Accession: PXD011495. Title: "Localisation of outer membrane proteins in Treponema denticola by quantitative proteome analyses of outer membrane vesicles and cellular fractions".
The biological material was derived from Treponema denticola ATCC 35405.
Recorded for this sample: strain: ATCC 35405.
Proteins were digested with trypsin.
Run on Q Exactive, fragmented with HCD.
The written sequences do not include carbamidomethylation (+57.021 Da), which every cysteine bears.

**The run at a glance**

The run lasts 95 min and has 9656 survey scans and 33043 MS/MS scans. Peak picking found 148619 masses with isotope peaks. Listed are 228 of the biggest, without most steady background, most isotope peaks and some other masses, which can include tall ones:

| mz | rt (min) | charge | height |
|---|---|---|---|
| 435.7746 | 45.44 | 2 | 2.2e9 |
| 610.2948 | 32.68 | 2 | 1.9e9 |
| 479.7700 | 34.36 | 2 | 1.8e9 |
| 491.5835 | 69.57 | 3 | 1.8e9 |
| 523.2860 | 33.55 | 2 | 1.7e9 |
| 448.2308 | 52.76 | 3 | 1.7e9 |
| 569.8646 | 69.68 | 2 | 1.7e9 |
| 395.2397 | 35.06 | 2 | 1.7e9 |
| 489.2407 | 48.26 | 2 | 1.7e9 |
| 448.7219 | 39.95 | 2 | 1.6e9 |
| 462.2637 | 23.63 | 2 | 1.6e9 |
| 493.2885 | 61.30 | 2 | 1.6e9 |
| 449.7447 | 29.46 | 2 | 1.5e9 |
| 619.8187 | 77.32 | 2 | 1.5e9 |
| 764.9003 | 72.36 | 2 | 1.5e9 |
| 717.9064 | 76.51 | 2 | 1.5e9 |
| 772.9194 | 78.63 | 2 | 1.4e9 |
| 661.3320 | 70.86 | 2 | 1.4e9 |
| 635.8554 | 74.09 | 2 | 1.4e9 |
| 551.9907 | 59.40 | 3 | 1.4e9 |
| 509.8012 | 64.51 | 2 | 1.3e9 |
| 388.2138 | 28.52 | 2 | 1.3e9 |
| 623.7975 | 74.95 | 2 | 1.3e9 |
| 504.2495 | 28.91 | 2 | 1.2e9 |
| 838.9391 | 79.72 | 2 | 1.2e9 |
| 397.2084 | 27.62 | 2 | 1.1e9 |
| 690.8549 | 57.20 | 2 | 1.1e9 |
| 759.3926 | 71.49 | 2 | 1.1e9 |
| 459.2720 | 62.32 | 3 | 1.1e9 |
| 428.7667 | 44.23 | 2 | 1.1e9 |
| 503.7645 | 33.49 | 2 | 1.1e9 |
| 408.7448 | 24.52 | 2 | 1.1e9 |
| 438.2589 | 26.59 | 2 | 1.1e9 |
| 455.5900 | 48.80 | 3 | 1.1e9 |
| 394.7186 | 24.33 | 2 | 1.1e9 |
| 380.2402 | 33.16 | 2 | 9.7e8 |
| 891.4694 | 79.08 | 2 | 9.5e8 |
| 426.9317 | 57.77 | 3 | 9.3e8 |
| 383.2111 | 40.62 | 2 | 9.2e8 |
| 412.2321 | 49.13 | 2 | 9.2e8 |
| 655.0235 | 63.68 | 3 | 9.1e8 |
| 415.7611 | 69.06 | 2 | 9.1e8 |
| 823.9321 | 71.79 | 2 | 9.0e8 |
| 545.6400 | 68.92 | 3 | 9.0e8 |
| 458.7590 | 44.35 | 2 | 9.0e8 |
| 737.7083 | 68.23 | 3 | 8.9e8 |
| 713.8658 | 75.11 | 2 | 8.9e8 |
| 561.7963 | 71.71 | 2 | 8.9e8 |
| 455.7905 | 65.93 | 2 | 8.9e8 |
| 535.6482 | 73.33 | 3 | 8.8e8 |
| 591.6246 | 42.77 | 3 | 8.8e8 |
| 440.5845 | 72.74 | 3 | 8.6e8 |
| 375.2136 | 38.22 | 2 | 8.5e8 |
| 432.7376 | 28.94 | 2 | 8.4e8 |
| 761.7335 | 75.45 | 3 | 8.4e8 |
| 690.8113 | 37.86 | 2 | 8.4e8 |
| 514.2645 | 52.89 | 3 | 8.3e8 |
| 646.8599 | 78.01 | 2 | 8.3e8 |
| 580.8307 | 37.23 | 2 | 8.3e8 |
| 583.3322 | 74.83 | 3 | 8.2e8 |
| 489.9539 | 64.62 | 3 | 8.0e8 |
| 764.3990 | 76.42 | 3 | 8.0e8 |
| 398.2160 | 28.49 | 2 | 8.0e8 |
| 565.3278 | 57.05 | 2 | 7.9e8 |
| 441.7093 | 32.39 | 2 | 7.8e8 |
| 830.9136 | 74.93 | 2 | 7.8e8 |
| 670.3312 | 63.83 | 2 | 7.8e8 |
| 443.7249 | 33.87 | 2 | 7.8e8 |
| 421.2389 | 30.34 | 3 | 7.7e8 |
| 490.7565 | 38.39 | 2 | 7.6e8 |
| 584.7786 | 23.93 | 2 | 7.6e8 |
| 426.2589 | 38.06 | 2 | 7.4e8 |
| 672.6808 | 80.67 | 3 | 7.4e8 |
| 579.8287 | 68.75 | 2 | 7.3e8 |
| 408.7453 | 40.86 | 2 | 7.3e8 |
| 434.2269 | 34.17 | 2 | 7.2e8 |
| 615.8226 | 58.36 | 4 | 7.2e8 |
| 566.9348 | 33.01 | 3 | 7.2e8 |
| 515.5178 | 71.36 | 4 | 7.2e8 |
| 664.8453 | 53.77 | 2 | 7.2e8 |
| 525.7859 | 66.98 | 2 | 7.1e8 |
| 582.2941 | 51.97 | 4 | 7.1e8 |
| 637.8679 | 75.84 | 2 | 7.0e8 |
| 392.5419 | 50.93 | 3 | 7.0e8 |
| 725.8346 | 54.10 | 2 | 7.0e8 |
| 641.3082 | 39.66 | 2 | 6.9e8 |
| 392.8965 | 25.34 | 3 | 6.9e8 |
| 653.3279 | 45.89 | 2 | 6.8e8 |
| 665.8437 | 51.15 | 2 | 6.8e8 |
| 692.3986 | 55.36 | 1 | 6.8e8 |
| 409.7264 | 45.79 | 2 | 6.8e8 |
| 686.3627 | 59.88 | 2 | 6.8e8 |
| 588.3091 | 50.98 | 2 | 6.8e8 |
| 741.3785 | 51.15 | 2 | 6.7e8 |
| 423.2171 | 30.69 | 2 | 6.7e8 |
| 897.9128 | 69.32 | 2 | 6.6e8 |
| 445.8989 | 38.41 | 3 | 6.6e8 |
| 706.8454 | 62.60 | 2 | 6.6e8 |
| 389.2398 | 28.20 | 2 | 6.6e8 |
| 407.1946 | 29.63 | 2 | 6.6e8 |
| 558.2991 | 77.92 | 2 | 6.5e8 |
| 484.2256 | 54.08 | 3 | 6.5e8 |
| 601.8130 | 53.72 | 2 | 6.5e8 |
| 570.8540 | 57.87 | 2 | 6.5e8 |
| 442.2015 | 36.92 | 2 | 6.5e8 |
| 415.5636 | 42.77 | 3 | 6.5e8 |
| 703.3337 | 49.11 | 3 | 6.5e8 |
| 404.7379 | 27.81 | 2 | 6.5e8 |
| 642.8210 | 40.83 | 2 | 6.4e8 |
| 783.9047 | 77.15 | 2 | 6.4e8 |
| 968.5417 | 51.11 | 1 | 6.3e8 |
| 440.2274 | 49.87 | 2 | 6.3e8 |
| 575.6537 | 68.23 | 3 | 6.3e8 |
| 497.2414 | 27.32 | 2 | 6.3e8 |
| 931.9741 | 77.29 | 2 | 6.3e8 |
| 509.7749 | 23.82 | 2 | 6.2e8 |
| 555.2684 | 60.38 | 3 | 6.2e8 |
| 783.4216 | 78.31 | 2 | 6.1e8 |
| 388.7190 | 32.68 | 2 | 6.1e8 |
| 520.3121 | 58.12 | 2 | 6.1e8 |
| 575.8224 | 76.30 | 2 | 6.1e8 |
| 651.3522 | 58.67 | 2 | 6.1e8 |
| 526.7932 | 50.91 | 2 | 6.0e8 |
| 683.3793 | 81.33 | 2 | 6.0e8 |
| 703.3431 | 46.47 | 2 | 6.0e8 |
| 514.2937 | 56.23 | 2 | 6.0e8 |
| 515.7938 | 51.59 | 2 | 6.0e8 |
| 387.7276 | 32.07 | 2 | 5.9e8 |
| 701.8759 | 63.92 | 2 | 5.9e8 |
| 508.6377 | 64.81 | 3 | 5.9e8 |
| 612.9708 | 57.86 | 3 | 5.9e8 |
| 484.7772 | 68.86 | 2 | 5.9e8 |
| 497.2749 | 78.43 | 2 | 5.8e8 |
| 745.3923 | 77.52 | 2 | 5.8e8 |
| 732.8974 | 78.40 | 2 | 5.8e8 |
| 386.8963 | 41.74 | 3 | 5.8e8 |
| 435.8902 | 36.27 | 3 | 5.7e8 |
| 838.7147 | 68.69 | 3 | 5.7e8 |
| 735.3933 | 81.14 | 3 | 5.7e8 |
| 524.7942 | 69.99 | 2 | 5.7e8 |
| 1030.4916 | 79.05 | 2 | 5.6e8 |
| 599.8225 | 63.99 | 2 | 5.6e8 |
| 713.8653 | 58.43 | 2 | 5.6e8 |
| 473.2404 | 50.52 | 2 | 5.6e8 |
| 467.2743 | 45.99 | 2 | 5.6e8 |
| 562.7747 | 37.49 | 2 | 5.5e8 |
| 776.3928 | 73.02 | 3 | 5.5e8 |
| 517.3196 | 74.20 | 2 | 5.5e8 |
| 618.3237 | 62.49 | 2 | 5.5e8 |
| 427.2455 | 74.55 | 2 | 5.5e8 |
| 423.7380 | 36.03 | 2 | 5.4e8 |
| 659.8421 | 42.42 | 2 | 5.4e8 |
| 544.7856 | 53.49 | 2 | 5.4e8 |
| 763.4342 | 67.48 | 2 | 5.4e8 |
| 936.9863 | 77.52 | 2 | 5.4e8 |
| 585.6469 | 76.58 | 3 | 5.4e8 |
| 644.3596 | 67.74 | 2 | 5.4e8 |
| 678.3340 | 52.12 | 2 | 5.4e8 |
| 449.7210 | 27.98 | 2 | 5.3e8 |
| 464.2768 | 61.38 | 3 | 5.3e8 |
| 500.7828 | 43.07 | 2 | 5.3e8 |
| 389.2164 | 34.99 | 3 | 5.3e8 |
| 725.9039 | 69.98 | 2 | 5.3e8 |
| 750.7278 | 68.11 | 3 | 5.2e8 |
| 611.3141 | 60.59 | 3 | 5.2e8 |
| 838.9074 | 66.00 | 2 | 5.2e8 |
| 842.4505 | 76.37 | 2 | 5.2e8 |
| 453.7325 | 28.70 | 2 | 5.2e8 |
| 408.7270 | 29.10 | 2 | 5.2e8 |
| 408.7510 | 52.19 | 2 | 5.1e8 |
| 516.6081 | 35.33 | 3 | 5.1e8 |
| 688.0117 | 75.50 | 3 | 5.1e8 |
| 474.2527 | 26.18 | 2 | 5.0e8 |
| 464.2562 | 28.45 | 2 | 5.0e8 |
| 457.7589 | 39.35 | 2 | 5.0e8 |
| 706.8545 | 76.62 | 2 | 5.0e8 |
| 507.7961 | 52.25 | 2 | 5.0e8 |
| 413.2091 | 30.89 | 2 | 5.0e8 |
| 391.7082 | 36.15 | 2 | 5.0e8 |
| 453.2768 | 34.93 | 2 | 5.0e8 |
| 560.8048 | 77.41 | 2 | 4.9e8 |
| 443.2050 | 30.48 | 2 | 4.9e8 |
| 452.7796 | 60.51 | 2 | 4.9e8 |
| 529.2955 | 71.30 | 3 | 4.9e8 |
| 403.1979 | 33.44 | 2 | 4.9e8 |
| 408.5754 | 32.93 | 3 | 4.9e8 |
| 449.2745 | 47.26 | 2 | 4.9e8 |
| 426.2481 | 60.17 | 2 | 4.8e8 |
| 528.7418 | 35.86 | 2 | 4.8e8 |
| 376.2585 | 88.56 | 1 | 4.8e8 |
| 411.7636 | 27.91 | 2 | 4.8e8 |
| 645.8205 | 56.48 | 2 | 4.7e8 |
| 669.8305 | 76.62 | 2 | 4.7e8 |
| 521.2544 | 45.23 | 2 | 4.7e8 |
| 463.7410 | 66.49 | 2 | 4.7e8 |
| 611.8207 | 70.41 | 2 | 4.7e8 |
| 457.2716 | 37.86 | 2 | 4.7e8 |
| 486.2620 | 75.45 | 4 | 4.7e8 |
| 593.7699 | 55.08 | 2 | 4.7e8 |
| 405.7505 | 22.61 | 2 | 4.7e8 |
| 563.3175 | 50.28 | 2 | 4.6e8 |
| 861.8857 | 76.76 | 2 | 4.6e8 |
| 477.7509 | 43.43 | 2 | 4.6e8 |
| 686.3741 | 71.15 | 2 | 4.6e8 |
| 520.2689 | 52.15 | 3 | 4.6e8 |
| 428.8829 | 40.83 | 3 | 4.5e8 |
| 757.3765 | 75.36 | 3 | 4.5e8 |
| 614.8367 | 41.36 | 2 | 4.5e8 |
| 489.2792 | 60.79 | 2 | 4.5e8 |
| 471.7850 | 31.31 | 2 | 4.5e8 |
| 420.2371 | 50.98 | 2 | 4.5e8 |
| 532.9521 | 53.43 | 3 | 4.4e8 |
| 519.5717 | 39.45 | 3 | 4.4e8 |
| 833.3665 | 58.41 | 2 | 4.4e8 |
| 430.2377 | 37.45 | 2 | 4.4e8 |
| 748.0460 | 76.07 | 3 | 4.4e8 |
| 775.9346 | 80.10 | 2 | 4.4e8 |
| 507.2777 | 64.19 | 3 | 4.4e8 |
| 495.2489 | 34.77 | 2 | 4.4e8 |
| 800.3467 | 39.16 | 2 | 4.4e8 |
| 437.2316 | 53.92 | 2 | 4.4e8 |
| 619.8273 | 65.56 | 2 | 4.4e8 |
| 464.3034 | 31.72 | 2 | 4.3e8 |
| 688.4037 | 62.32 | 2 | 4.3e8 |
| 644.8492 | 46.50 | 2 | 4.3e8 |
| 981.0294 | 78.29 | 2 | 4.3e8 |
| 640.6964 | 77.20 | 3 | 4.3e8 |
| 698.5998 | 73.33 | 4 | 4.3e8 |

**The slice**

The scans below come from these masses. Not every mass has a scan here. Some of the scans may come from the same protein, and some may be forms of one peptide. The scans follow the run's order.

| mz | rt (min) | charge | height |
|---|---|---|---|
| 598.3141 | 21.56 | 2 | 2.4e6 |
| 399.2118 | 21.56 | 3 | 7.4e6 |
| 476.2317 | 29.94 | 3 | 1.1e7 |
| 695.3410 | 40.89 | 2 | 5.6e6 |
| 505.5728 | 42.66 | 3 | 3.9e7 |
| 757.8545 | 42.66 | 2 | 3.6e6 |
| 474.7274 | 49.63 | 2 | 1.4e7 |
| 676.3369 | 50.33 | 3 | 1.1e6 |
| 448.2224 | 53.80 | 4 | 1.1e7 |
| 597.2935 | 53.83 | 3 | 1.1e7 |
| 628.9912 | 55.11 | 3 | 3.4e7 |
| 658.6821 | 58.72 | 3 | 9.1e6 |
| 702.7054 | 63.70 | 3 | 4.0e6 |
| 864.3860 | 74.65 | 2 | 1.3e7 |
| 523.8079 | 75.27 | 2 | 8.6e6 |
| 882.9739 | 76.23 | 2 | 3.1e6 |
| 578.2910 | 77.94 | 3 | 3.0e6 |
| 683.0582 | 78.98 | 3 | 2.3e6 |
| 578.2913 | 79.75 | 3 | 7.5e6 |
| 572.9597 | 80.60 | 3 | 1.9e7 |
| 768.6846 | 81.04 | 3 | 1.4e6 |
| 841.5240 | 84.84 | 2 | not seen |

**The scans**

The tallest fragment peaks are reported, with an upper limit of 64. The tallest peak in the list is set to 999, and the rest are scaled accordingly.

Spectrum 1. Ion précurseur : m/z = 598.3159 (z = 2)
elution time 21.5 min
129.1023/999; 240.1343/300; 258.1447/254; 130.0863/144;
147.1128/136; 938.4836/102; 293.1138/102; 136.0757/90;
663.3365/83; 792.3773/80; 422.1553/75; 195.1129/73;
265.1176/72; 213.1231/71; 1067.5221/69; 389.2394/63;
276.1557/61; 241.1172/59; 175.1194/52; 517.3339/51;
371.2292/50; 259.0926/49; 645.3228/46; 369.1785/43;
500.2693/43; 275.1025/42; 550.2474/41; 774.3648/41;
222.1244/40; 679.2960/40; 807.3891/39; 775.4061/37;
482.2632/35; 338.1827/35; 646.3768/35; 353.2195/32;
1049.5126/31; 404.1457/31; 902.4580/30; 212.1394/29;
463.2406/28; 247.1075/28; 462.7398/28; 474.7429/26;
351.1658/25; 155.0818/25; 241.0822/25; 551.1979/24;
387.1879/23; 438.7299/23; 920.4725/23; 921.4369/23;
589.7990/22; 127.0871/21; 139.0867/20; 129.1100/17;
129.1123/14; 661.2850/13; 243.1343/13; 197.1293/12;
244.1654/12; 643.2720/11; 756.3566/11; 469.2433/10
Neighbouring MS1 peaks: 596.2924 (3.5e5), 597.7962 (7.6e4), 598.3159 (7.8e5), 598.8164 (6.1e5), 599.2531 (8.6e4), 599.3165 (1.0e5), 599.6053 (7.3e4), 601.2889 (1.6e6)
Peptide matches:
- KEYEEKIEK (0.99)
Protein: Metallo-beta-lactamase family protein (TDE_1078, Q73NS4)
Fragment ions: 147.11 is y_1 | 276.16 is y_2 | 389.24 is y_3 | 517.33 is y_4 | 646.38 is y_5 | 938.48 is y_7 | 1067.52 is y_8 | 258.14 is b_2 | 550.25 is b_4 | 679.30 is b_5 | 807.39 is b_6 | 920.47 is b_7 | 1049.51 is b_8 | 129.10 is y_1-H2O | 130.09 is y_1-NH3 | 371.23 is y_3-H2O | 240.13 is b_2-H2O | 241.12 is b_2-NH3 | 661.29 is b_5-H2O | 902.46 is b_7-H2O | 589.80 is prec-NH3++ | 241.08 is internal EE-H2O | 243.13 is internal IE | 259.09 is internal EE | 265.12 is internal EY-CO | 275.10 is internal EY-H2O | 293.11 is internal EY | 369.18 is internal EEK-H2O | 387.19 is internal EEK | 404.15 is internal EYE-H2O | 422.16 is internal EYE | 500.27 is internal EEKI | 551.20 is internal EYEE | 136.08 is imm Y

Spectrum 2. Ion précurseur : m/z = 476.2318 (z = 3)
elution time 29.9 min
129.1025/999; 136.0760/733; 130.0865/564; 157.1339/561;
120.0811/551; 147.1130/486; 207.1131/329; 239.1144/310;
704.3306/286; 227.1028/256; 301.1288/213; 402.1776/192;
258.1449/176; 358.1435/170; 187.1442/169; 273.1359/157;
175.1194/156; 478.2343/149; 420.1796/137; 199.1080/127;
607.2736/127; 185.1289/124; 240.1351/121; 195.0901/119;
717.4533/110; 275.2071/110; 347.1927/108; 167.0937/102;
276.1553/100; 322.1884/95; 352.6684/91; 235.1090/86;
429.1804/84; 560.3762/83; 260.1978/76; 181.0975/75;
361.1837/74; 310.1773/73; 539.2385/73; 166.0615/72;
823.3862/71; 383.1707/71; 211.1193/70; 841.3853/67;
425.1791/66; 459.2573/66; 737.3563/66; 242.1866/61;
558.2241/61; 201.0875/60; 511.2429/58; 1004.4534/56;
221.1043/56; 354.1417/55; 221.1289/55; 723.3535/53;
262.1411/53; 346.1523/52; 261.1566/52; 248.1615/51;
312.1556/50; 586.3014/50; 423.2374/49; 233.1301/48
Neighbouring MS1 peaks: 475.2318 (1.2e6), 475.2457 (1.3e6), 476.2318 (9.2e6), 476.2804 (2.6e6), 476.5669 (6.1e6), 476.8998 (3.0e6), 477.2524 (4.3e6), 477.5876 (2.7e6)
Peptide matches:
- ALTHYHPEMAEK (0.99)
Protein: Calcineurin-like phosphoesterase domain-containing protein (TDE_1124, Q73NM8)
Fragment ions: 147.11 is y_1 | 276.16 is y_2 | 347.19 is y_3 | 478.23 is y_4 | 607.27 is y_5 | 704.33 is y_6 | 352.67 is y_6++ | 841.39 is y_7 | 1004.45 is y_8 | 185.13 is b_2 | 423.24 is b_4 | 586.30 is b_5 | 723.35 is b_6 | 129.10 is y_1-H2O | 130.09 is y_1-NH3 | 258.14 is y_2-H2O | 823.39 is y_7-H2O | 157.13 is a_2 | 358.14 is internal PEM | 402.18 is internal THY | 429.18 is internal PEMA | 539.24 is internal THYH | 558.22 is internal PEMAE | 136.08 is imm Y

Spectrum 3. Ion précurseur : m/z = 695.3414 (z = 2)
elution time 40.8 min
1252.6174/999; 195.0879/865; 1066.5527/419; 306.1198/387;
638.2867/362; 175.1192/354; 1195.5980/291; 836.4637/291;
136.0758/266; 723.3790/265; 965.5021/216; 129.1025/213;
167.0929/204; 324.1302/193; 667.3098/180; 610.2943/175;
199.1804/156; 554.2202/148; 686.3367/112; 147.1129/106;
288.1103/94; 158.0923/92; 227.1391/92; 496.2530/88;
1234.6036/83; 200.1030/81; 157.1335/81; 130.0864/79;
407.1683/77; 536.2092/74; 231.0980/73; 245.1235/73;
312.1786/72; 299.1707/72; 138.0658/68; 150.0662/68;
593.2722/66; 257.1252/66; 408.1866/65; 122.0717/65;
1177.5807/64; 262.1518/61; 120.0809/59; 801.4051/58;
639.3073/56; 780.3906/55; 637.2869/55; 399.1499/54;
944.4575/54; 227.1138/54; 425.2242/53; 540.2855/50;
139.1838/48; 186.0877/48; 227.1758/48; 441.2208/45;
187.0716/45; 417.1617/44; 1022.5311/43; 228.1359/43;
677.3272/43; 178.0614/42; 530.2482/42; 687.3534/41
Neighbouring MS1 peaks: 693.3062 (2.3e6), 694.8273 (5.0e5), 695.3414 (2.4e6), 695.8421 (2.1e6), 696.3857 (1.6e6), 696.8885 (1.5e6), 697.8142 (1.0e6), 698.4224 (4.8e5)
Peptide matches:
- HGETEIINAYSR (0.99)
Protein: Calcineurin-like phosphoesterase domain-containing protein (TDE_1124, Q73NM8)
Fragment ions: 175.12 is y_1 | 262.15 is y_2 | 496.25 is y_4 | 610.29 is y_5 | 723.38 is y_6 | 836.46 is y_7 | 965.50 is y_8 | 1066.55 is y_9 | 1195.60 is y_10 | 1252.62 is y_11 | 195.09 is b_2 | 324.13 is b_3 | 554.22 is b_5 | 667.31 is b_6 | 780.39 is b_7 | 158.09 is y_1-NH3 | 245.12 is y_2-NH3 | 408.19 is y_3-NH3 | 593.27 is y_5-NH3 | 1177.58 is y_10-H2O | 1234.60 is y_11-H2O | 306.12 is b_3-H2O | 407.17 is b_4-H2O | 536.21 is b_5-H2O | 167.09 is a_2 | 639.31 is a_6 | 686.34 is prec-H2O++ | 186.09 is internal NA | 187.07 is internal GE | 199.18 is internal II-CO | 227.18 is internal II | 228.14 is internal IN | 231.10 is internal ET | 299.17 is internal INA | 417.16 is internal GETE | 136.08 is imm Y

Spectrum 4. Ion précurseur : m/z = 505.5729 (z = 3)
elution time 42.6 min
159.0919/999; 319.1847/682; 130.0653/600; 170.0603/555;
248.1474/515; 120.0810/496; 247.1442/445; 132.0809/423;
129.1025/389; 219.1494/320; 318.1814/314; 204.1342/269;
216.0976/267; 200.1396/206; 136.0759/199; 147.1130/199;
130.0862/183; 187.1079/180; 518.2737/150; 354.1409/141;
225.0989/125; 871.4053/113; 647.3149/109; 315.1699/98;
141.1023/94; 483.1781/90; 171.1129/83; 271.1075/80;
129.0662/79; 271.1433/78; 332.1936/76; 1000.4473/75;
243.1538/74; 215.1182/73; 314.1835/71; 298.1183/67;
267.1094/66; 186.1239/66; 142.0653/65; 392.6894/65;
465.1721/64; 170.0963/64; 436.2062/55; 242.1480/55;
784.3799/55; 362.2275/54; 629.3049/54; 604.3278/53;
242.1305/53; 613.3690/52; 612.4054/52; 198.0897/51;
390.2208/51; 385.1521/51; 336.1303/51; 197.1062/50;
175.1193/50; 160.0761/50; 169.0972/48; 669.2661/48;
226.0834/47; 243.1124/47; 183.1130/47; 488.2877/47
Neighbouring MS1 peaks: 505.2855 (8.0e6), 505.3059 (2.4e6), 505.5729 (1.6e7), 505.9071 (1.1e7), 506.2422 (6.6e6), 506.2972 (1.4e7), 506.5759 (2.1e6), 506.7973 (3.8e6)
Peptide matches:
- WTNIESHEWQGK (0.99)
Protein: Metallo-beta-lactamase family protein (TDE_1078, Q73NS4)
Fragment ions: 147.11 is y_1 | 204.13 is y_2 | 332.19 is y_3 | 518.27 is y_4 | 647.31 is y_5 | 784.38 is y_6 | 392.69 is y_6++ | 871.41 is y_7 | 436.21 is y_7++ | 1000.45 is y_8 | 129.10 is y_1-H2O | 130.09 is y_1-NH3 | 186.12 is y_2-H2O | 187.11 is y_2-NH3 | 314.18 is y_3-H2O | 315.17 is y_3-NH3 | 629.30 is y_5-H2O | 385.15 is b_3-NH3 | 336.13 is internal ESH-H2O | 354.14 is internal ESH | 159.09 is imm W

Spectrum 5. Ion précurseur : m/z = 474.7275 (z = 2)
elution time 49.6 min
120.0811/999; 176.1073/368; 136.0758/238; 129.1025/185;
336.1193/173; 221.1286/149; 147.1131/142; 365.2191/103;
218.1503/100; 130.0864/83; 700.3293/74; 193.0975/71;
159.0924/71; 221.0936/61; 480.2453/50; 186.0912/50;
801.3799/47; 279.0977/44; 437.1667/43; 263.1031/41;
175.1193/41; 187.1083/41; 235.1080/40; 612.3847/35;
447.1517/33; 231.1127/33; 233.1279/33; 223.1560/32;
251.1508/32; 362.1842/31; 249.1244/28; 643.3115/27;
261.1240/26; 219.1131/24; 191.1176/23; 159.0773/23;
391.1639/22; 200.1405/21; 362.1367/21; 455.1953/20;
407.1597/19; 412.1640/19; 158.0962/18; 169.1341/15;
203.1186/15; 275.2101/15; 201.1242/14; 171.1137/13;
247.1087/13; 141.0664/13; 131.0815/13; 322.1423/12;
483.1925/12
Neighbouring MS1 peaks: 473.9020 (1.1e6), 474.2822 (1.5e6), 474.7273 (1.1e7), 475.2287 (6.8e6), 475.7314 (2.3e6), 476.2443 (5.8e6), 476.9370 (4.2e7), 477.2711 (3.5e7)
Peptide matches:
- FTGYDFAK (0.99)
Protein: Oligopeptide/dipeptide ABC transporter, permease protein (TDE_1069, F7IVL3)
Fragment ions: 147.11 is y_1 | 218.15 is y_2 | 365.22 is y_3 | 480.25 is y_4 | 643.31 is y_5 | 700.33 is y_6 | 801.38 is y_7 | 249.12 is b_2 | 129.10 is y_1-H2O | 130.09 is y_1-NH3 | 200.14 is y_2-H2O | 201.12 is y_2-NH3 | 231.11 is b_2-H2O | 221.13 is a_2 | 131.08 is internal TG-CO | 141.07 is internal TG-H2O | 159.08 is internal TG | 191.12 is internal FA-CO | 193.10 is internal GY-CO | 219.11 is internal FA | 221.09 is internal GY | 235.11 is internal DF-CO | 263.10 is internal DF | 279.10 is internal YD | 322.14 is internal TGY | 336.12 is internal GYD | 437.17 is internal TGYD | 120.08 is imm F | 136.08 is imm Y

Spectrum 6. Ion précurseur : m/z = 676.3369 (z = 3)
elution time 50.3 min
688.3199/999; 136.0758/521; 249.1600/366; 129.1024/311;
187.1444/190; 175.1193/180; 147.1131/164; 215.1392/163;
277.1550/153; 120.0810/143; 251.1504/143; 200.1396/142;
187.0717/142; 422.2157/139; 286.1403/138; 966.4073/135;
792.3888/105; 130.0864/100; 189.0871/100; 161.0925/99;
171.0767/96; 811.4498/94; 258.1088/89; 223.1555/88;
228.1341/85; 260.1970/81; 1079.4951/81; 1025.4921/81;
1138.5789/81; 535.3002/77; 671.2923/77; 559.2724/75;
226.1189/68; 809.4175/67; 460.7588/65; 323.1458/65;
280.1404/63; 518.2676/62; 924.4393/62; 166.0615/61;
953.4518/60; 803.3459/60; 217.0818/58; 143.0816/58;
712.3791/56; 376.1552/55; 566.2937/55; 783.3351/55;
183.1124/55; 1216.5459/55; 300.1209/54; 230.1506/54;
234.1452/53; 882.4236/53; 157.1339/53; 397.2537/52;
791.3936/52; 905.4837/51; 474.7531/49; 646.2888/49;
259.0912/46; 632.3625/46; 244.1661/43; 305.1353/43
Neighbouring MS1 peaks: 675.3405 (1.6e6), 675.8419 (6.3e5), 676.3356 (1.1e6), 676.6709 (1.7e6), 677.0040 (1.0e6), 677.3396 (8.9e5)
Peptide matches:
- YLIHGQVHIYDPQQCR (0.99)
Protein: Calcineurin-like phosphoesterase domain-containing protein (TDE_1124, Q73NM8)
Fragment ions: 175.12 is y_1 | 688.32 is y_5 | 803.35 is y_6 | 966.41 is y_7 | 1079.50 is y_8 | 1216.55 is y_9 | 277.16 is b_2 | 712.38 is b_6 | 811.45 is b_7 | 474.75 is b_8++ | 671.29 is y_5-NH3 | 249.16 is a_2 | 323.15 is internal HGQ | 422.22 is internal HGQV | 136.08 is imm Y

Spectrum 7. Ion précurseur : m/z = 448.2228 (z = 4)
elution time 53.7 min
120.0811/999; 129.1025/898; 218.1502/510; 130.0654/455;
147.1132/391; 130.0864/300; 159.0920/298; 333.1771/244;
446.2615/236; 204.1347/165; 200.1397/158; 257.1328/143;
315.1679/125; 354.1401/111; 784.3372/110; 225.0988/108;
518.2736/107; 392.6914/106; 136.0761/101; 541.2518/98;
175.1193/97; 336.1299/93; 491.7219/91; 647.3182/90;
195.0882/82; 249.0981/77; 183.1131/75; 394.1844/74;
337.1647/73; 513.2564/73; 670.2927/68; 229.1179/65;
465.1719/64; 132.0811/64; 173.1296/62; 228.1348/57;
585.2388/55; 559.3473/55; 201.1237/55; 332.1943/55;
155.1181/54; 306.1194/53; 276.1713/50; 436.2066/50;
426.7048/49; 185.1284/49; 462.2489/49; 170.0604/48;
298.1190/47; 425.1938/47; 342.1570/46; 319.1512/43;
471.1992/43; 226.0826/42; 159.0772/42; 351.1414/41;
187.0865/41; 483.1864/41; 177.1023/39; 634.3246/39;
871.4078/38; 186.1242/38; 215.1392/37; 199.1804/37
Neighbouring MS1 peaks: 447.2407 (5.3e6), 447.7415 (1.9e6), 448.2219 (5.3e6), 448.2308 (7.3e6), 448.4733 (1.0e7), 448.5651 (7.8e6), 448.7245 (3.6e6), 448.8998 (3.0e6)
Relative to scan 4, this peptide measures about 275.17 Da heavier. Recurring here: scan 4's y_1, y_2, y_3, y_4, y_5, y_6++, y_7 and y_7++.
Peptide matches:
- FKWTNIESHEWQGK (0.99)
Protein: Metallo-beta-lactamase family protein (TDE_1078, Q73NS4)
Fragment ions: 147.11 is y_1 | 204.13 is y_2 | 332.19 is y_3 | 518.27 is y_4 | 647.32 is y_5 | 392.69 is y_6++ | 871.41 is y_7 | 436.21 is y_7++ | 276.17 is b_2 | 462.25 is b_3 | 129.10 is y_1-H2O | 130.09 is y_1-NH3 | 186.12 is y_2-H2O | 315.17 is y_3-NH3 | 491.72 is y_8-H2O++ | 336.13 is internal ESH-H2O | 354.14 is internal ESH | 483.19 is internal ESHE | 120.08 is imm F | 159.09 is imm W
Probably co-isolated: AQHGFENLLDAK, charge 3, m/z 448.23; its peaks: 218.15 is y_2 | 333.18 is y_3 | 337.16 is b_3 | 394.18 is b_4 | 446.26 is y_4 | 541.25 is b_5 | 559.35 is y_5 | 670.29 is b_6 | 784.34 is b_7

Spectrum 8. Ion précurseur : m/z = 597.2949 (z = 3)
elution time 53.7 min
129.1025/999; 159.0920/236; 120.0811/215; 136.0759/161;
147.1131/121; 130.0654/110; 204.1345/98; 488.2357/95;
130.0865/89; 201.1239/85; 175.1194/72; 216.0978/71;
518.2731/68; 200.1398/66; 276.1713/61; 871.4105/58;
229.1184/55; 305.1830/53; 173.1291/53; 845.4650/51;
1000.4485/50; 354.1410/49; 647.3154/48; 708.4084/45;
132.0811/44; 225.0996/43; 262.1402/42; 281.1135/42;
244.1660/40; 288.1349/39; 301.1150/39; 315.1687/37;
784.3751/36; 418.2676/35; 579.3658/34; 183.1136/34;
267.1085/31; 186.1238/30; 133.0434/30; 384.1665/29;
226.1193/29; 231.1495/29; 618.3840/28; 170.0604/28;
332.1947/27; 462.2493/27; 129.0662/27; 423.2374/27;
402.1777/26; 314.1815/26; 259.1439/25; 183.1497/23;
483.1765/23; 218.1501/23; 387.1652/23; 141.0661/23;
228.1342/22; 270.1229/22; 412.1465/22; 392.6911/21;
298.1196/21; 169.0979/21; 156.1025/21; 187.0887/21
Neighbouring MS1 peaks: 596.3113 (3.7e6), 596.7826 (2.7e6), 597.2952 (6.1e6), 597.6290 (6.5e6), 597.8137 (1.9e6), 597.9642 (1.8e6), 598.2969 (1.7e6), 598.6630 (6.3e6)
The same neutral mass as scan 7, in a different charge state and at about the same time. Recurring here: scan 7's b_3, y_1, y_2, y_3, y_4, y_5, y_6++ and y_7.
Peptide matches:
- FKWTNIESHEWQGK (0.99)
Protein: Metallo-beta-lactamase family protein (TDE_1078, Q73NS4)
Fragment ions: 147.11 is y_1 | 204.13 is y_2 | 332.19 is y_3 | 518.27 is y_4 | 647.32 is y_5 | 784.38 is y_6 | 392.69 is y_6++ | 871.41 is y_7 | 1000.45 is y_8 | 276.17 is b_2 | 462.25 is b_3 | 129.10 is y_1-H2O | 130.09 is y_1-NH3 | 186.12 is y_2-H2O | 314.18 is y_3-H2O | 315.17 is y_3-NH3 | 259.14 is b_2-NH3 | 354.14 is internal ESH | 384.17 is internal WTN-H2O | 402.18 is internal WTN | 120.08 is imm F | 159.09 is imm W

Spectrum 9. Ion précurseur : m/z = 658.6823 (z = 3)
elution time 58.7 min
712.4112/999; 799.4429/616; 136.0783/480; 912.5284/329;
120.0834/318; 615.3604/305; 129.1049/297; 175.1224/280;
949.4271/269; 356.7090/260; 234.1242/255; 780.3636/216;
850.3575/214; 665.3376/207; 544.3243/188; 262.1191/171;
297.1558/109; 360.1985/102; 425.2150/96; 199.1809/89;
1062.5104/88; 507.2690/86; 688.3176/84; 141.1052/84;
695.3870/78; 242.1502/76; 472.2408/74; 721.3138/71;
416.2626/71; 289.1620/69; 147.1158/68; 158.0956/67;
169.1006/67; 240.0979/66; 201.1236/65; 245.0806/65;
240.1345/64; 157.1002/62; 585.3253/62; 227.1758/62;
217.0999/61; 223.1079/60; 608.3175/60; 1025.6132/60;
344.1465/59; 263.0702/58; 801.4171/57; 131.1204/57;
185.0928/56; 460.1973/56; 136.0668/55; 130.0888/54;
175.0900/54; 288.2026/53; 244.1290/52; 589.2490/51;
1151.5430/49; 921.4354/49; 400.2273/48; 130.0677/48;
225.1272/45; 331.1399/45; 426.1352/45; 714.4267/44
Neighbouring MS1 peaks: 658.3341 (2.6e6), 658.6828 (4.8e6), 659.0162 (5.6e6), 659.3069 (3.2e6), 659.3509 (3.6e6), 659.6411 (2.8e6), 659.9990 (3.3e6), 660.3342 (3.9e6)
Peptide matches:
- NFSEKDEVILSPAQQIR (0.99)
Protein: Oligopeptide/dipeptide ABC transporter, permease protein (TDE_1069, F7IVL3)
Fragment ions: 288.20 is y_2 | 416.26 is y_3 | 544.32 is y_4 | 615.36 is y_5 | 712.41 is y_6 | 356.71 is y_6++ | 799.44 is y_7 | 400.23 is y_7++ | 912.53 is y_8 | 1025.61 is y_9 | 262.12 is b_2 | 721.31 is b_6 | 850.36 is b_7 | 949.43 is b_8 | 1062.51 is b_9 | 695.39 is y_6-NH3 | 331.14 is b_3-H2O | 234.12 is a_2 | 921.44 is a_8 | 185.09 is internal SP | 199.18 is internal IL-CO | 201.12 is internal LS | 227.18 is internal IL | 242.15 is internal QI | 244.13 is internal KD | 297.16 is internal PAQ | 344.15 is internal DEV | 425.22 is internal PAQQ | 472.24 is internal KDEV | 120.08 is imm F

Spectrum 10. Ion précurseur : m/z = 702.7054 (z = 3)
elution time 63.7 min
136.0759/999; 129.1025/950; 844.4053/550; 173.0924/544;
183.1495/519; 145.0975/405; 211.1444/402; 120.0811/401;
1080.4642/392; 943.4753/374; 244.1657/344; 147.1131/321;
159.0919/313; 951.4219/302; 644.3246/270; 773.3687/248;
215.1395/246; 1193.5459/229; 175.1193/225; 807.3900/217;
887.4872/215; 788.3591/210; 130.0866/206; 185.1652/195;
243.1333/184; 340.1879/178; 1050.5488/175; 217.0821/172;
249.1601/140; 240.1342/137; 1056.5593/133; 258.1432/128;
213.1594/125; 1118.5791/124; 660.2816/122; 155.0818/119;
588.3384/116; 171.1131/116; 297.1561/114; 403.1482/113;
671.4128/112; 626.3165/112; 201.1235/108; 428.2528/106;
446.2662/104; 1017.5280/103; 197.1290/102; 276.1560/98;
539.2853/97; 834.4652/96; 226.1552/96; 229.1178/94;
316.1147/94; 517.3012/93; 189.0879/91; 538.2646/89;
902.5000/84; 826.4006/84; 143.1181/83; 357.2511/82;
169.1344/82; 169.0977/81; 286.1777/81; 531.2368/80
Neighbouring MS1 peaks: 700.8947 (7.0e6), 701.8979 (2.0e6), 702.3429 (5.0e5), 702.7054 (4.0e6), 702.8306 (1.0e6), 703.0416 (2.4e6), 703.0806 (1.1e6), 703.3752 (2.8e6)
Peptide matches:
- KTDEEGLAVLYSEGEKLPK (0.99)
Protein: Internalin-related protein (TDE_2003, Q73L62)
Fragment ions: 147.11 is y_1 | 244.17 is y_2 | 357.25 is y_3 | 671.41 is y_6 | 887.49 is y_8 | 1050.55 is y_9 | 173.09 is b_3++ | 660.28 is b_6 | 773.37 is b_7 | 844.41 is b_8 | 943.48 is b_9 | 1056.56 is b_10 | 129.10 is y_1-H2O | 130.09 is y_1-NH3 | 226.16 is y_2-H2O | 826.40 is b_8-H2O | 316.11 is internal EEG | 403.15 is internal SEGE | 428.25 is internal GEKL | 136.08 is imm Y

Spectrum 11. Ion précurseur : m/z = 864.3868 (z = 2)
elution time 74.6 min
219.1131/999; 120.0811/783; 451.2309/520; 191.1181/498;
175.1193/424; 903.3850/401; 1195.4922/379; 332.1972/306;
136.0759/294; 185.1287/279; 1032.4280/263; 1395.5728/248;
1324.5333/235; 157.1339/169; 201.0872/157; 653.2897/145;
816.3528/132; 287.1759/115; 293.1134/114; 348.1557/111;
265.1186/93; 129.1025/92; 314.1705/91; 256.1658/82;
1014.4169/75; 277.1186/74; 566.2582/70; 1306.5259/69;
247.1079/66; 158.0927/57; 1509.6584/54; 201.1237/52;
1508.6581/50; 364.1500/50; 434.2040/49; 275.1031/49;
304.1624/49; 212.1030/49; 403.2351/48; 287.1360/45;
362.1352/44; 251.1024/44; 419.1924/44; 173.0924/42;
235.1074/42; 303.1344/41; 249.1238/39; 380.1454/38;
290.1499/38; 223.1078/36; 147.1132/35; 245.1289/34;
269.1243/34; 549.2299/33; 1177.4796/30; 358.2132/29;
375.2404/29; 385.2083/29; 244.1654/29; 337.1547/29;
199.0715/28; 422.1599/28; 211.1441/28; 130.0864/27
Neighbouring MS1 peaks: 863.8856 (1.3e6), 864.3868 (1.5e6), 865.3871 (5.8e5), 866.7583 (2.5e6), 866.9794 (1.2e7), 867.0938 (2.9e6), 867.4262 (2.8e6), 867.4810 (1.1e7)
Peptide matches: unknown

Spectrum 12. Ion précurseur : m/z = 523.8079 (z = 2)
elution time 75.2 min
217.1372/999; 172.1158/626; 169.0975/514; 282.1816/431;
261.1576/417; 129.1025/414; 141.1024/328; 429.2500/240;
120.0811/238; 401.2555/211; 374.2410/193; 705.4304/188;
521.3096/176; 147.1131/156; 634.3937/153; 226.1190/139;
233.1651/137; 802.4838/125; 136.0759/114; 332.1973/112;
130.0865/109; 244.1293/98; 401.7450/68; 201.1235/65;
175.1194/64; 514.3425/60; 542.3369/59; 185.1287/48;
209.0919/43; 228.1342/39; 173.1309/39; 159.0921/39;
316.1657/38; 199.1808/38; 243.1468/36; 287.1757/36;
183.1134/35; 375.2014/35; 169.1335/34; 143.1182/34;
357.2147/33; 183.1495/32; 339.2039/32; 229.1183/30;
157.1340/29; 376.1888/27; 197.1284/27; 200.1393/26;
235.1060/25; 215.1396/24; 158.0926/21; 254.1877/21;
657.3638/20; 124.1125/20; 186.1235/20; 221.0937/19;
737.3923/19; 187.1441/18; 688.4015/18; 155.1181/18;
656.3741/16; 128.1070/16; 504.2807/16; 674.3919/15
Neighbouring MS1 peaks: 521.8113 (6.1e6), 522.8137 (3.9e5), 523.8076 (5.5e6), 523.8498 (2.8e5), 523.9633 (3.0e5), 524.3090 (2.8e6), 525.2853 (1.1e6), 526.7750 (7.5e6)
Peptide matches:
- MIPALFLNK (0.99)
Protein: Calcineurin-like phosphoesterase domain-containing protein (TDE_1124, Q73NM8)
Fragment ions: 147.11 is y_1 | 261.16 is y_2 | 374.24 is y_3 | 521.31 is y_4 | 634.39 is y_5 | 705.43 is y_6 | 802.48 is y_7 | 401.75 is y_7++ | 129.10 is y_1-H2O | 130.09 is y_1-NH3 | 243.15 is y_2-H2O | 244.13 is y_2-NH3 | 357.21 is y_3-NH3 | 504.28 is y_4-NH3 | 688.40 is y_6-NH3 | 217.14 is a_2 | 282.18 is internal IPA | 332.20 is internal ALF | 375.20 is internal FLN | 429.25 is internal PALF | 542.34 is internal PALFL | 656.37 is internal PALFLN | 120.08 is imm F

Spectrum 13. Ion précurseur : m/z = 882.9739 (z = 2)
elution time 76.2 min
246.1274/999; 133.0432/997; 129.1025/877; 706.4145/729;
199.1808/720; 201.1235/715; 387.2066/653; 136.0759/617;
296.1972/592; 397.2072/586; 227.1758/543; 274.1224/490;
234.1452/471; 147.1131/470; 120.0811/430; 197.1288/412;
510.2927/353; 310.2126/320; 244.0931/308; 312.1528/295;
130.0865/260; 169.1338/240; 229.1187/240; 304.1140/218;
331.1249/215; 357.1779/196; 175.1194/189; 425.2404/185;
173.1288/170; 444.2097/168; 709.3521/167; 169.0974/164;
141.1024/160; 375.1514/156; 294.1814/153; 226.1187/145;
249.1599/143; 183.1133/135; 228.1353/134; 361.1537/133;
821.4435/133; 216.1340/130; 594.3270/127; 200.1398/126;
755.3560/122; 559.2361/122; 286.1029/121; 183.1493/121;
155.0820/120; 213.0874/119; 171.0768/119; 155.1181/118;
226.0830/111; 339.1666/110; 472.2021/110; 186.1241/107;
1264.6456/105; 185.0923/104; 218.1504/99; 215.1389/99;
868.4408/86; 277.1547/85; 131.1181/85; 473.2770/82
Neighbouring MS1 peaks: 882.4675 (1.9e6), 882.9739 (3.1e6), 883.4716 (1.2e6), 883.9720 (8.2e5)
Peptide matches:
- ILCISDQIDPVIYSK at M+1 (0.90)
Protein: Calcineurin-like phosphoesterase domain-containing protein (TDE_1124, Q73NM8)
Fragment ions: 147.11 is y_1 | 234.15 is y_2 | 397.21 is y_3 | 510.29 is y_4 | 706.41 is y_6 | 821.44 is y_7 | 1264.65 is y_11 | 227.18 is b_2 | 387.21 is b_3 | 129.10 is y_1-H2O | 130.09 is y_1-NH3 | 216.13 is y_2-H2O | 199.18 is a_2 | 310.21 is internal PVI | 331.12 is internal SDQ | 357.18 is internal DQI | 361.15 is internal CIS | 425.24 is internal IDPV | 444.21 is internal ISDQ | 472.20 is internal DQID | 473.28 is internal PVIY | 133.04 is imm C(cam) | 136.08 is imm Y

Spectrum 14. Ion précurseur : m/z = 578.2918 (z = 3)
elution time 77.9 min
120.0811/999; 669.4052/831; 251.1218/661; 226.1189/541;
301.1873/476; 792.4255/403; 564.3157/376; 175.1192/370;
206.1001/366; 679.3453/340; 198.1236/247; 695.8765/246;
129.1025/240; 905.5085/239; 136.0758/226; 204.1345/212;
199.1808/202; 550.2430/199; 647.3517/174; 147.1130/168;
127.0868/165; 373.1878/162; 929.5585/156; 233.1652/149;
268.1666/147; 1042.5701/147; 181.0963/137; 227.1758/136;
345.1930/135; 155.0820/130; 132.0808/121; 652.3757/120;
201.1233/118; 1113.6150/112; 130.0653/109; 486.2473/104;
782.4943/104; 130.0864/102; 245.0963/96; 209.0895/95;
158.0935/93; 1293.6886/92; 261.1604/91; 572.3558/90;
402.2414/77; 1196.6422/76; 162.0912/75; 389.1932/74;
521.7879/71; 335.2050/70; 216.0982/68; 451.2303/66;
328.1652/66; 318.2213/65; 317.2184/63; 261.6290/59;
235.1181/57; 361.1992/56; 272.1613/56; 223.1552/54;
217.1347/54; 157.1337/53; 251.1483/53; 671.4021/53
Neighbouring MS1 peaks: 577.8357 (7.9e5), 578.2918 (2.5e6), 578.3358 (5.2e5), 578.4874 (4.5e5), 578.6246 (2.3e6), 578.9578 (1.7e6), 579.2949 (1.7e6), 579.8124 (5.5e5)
Peptide matches:
- MFPPM(+15.99)AHILDLFER (0.70)
- M(+15.99)FPPMAHILDLFER (0.30)
Protein: Metallo-beta-lactamase family protein (TDE_1078, Q73NS4)
Fragment ions, assuming the first: 175.12 is y_1 | 451.23 is y_3 | 226.12 is y_3++ | 564.32 is y_4 | 679.35 is y_5 | 792.43 is y_6 | 905.51 is y_7 | 1042.57 is y_8 | 521.79 is y_8++ | 1113.62 is y_9 | 158.09 is y_1-NH3 | 1196.64 is y_10-CH4SO | 1293.69 is y_11-CH4SO | 251.12 is a_2 | 550.24 is internal PPM(+15.99)AH | 120.08 is imm F

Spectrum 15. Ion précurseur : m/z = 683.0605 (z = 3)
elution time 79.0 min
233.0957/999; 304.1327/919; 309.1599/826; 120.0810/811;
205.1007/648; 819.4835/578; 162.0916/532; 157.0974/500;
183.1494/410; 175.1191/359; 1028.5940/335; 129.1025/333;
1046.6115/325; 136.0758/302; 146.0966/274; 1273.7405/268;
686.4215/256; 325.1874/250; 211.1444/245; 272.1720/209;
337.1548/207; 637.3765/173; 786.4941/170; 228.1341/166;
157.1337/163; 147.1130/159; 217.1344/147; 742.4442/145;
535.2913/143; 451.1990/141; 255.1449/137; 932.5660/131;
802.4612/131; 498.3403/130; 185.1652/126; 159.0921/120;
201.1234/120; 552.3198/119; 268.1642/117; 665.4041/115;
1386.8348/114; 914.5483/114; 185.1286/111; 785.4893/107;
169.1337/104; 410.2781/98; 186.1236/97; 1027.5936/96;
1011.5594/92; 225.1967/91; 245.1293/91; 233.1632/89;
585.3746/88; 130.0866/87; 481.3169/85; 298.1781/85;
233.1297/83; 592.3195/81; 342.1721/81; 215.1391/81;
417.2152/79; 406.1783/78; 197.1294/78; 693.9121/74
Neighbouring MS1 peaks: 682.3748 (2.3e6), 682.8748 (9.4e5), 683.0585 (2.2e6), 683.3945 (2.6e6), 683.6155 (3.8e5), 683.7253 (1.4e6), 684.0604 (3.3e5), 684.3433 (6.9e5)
Peptide matches:
- TMALFPLGGINIHPSLLPR (0.90)
Protein: Methionyl-tRNA formyltransferase (fmt, Q73M65)
Fragment ions: 175.12 is y_1 | 272.17 is y_2 | 498.34 is y_4 | 585.37 is y_5 | 819.48 is y_7 | 932.57 is y_8 | 1046.61 is y_9 | 1273.74 is y_12 | 637.38 is y_12++ | 1386.83 is y_13 | 693.91 is y_13++ | 742.44 is y_14++ | 233.10 is b_2 | 304.13 is b_3 | 417.22 is b_4 | 255.14 is y_2-NH3 | 481.32 is y_4-NH3 | 665.40 is y_6-NH3 | 802.46 is y_7-NH3 | 1028.59 is y_9-H2O | 205.10 is a_2 | 157.13 is internal AL-CO | 183.15 is internal PL-CO | 185.13 is internal AL | 201.12 is internal SL | 211.14 is internal PL | 217.13 is internal FP-CO | 228.13 is internal IN | 245.13 is internal FP | 268.16 is internal PLG | 298.18 is internal PSL | 325.19 is internal PLGG | 120.08 is imm F

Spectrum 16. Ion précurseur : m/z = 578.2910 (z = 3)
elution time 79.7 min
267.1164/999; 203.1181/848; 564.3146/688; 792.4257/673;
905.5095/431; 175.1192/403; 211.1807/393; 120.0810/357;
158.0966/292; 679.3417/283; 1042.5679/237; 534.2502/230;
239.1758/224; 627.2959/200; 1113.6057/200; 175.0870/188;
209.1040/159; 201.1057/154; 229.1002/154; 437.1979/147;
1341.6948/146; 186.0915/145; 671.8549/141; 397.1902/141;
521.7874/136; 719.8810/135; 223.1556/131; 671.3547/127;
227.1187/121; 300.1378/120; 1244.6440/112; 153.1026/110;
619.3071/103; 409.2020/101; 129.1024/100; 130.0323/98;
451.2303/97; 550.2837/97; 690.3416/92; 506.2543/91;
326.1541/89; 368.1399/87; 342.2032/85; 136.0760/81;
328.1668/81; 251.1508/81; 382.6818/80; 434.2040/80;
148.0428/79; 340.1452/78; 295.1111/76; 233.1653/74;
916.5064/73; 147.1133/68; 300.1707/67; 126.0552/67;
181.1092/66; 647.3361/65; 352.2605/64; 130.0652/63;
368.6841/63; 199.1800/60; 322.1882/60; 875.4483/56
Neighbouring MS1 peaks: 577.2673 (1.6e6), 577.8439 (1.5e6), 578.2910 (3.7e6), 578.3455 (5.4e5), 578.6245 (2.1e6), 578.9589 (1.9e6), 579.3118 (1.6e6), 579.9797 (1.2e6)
Peptide matches:
- M(+15.99)FPPMAHILDLFER (0.99)
Protein: Metallo-beta-lactamase family protein (TDE_1078, Q73NS4)
Fragment ions: 175.12 is y_1 | 451.23 is y_3 | 564.31 is y_4 | 679.34 is y_5 | 792.43 is y_6 | 905.51 is y_7 | 1042.57 is y_8 | 521.79 is y_8++ | 1113.61 is y_9 | 1244.64 is y_10 | 1341.69 is y_11 | 671.35 is y_11++ | 719.88 is y_12++ | 295.11 is b_2 | 434.20 is y_3-NH3 | 328.17 is b_3-CH4SO | 627.30 is b_6-CH4SO | 267.12 is a_2 | 181.11 is internal AH-CO | 201.11 is internal PM-CO | 209.10 is internal AH | 223.16 is internal HI-CO | 229.10 is internal PM | 251.15 is internal HI | 300.14 is internal PMA | 322.19 is internal AHI | 326.15 is internal PPM | 340.15 is internal MAH | 342.20 is internal ILD | 397.19 is internal PPMA | 437.20 is internal PMAH | 534.25 is internal PPMAH | 550.28 is internal PMAHI | 647.34 is internal PPMAHI | 120.08 is imm F | 671.85 is y_11++ M+1

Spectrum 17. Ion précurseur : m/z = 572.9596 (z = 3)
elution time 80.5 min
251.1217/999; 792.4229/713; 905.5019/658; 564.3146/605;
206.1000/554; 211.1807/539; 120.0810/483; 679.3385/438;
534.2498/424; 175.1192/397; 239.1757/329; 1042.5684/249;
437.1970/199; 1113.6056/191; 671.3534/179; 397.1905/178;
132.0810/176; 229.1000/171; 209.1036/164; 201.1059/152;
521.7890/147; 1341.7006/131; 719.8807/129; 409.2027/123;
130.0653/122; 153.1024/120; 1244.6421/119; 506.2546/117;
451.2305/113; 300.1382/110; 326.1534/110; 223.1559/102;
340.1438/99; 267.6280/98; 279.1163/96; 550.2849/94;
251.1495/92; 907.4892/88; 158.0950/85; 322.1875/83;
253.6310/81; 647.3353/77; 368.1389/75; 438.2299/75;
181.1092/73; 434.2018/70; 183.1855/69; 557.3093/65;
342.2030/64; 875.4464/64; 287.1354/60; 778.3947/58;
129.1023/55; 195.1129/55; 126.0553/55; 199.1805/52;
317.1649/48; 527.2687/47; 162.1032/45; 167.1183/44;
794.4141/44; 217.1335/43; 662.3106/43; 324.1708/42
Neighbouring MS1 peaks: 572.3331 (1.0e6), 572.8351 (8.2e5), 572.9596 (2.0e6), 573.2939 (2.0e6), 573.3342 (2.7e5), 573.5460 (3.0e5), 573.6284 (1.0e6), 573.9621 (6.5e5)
Compared with scan 16, this peptide measures about 15.99 Da lighter. Recurring here: scan 16's y_7, y_8, y_8++, y_9, y_10, y_11, y_11++ and y_12++. Shifted by that mass: that scan's b_2 to 279.12.
Peptide matches:
- MFPPMAHILDLFER (0.99)
Protein: Metallo-beta-lactamase family protein (TDE_1078, Q73NS4)
Fragment ions: 175.12 is y_1 | 451.23 is y_3 | 564.31 is y_4 | 679.34 is y_5 | 792.42 is y_6 | 905.50 is y_7 | 1042.57 is y_8 | 521.79 is y_8++ | 1113.61 is y_9 | 557.31 is y_9++ | 1244.64 is y_10 | 1341.70 is y_11 | 671.35 is y_11++ | 719.88 is y_12++ | 279.12 is b_2 | 158.10 is y_1-NH3 | 287.14 is y_2-NH3 | 434.20 is y_3-NH3 | 662.31 is y_5-NH3 | 251.12 is a_2 | 167.12 is internal PP-CO | 181.11 is internal AH-CO | 195.11 is internal PP | 201.11 is internal PM-CO | 209.10 is internal AH | 223.16 is internal HI-CO | 229.10 is internal PM | 251.15 is internal HI | 300.14 is internal PMA | 322.19 is internal AHI | 326.15 is internal PPM | 340.14 is internal MAH | 342.20 is internal ILD | 397.19 is internal PPMA | 437.20 is internal PMAH | 534.25 is internal PPMAH | 550.28 is internal PMAHI | 647.34 is internal PPMAHI | 120.08 is imm F

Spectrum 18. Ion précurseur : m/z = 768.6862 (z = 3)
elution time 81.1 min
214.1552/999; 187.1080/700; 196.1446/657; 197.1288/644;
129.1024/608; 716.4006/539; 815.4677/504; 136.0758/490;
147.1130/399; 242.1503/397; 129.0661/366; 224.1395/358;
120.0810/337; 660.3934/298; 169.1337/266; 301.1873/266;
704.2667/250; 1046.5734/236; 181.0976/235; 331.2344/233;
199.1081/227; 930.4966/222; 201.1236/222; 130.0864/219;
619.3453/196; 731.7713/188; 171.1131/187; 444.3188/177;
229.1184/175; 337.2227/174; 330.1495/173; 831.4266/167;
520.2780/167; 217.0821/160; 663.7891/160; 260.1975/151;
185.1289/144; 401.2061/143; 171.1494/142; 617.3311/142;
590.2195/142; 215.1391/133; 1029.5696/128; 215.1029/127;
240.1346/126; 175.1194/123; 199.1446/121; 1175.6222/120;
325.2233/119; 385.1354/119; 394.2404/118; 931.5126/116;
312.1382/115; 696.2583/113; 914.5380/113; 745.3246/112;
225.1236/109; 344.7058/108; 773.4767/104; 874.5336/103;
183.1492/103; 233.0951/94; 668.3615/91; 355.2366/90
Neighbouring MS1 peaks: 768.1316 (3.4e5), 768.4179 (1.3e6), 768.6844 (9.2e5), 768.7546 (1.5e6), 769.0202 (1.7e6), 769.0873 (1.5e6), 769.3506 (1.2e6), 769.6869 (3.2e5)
Peptide matches: no peptide assigned

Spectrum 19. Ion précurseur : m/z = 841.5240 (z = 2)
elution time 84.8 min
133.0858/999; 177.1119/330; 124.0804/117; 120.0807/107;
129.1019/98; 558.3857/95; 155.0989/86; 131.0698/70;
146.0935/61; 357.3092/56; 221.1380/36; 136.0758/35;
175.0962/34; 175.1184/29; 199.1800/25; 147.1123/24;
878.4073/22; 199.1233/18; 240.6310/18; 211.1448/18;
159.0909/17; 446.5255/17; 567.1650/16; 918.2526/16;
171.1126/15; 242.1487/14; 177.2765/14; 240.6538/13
Peptide matches: unidentified

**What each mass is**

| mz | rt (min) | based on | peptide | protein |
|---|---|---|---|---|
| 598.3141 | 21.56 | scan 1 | KEYEEKIEK | Metallo-beta-lactamase family protein (Q73NS4) |
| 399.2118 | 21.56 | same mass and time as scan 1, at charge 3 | KEYEEKIEK | Metallo-beta-lactamase family protein (Q73NS4) |
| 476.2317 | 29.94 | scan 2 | ALTHYHPEMAEK | Calcineurin-like phosphoesterase domain-containing protein (Q73NM8) |
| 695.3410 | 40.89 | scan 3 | HGETEIINAYSR | Calcineurin-like phosphoesterase domain-containing protein (Q73NM8) |
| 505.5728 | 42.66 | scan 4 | WTNIESHEWQGK | Metallo-beta-lactamase family protein (Q73NS4) |
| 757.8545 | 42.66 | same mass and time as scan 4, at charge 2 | WTNIESHEWQGK | Metallo-beta-lactamase family protein (Q73NS4) |
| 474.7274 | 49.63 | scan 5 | FTGYDFAK | Oligopeptide/dipeptide ABC transporter, permease protein (F7IVL3) |
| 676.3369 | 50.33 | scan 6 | YLIHGQVHIYDPQQCR | Calcineurin-like phosphoesterase domain-containing protein (Q73NM8) |
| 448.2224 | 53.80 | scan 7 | FKWTNIESHEWQGK | Metallo-beta-lactamase family protein (Q73NS4) |
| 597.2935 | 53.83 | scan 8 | FKWTNIESHEWQGK | Metallo-beta-lactamase family protein (Q73NS4) |
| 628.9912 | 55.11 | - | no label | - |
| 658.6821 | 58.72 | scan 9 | NFSEKDEVILSPAQQIR | Oligopeptide/dipeptide ABC transporter, permease protein (F7IVL3) |
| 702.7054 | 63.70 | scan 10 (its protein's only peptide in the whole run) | KTDEEGLAVLYSEGEKLPK | Internalin-related protein (Q73L62) (rests on one peptide) |
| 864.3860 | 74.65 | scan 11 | no label | - |
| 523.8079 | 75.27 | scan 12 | MIPALFLNK | Calcineurin-like phosphoesterase domain-containing protein (Q73NM8) |
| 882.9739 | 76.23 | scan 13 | ILCISDQIDPVIYSK at M+1 | Calcineurin-like phosphoesterase domain-containing protein (Q73NM8) |
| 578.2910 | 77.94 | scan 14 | MFPPM(+15.99)AHILDLFER (site uncertain) | Metallo-beta-lactamase family protein (Q73NS4) |
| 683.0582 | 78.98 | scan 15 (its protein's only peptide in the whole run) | TMALFPLGGINIHPSLLPR | fmt (rests on one peptide) |
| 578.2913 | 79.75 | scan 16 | M(+15.99)FPPMAHILDLFER | Metallo-beta-lactamase family protein (Q73NS4) |
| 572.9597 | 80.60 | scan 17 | MFPPMAHILDLFER | Metallo-beta-lactamase family protein (Q73NS4) |
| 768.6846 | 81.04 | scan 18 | no label | - |
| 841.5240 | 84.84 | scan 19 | no label | - |

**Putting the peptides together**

- Scans 1, 4, 7, 8, 14, 16 and 17: 4 peptides of Metallo-beta-lactamase family protein (TDE_1078, Q73NS4). These scans cover residues 328-341 and 363-385 of its 408 residues.
- Scans 2, 3, 6, 12 and 13: 5 peptides of Calcineurin-like phosphoesterase domain-containing protein (TDE_1124, Q73NM8). These scans cover residues 4-18, 63-74, 137-145, 189-204 and 208-219 of its 225 residues.
- Scans 5 and 9: 2 peptides of Oligopeptide/dipeptide ABC transporter, permease protein (TDE_1069, F7IVL3). These scans cover residues 8-24 and 56-63 of its 338 residues.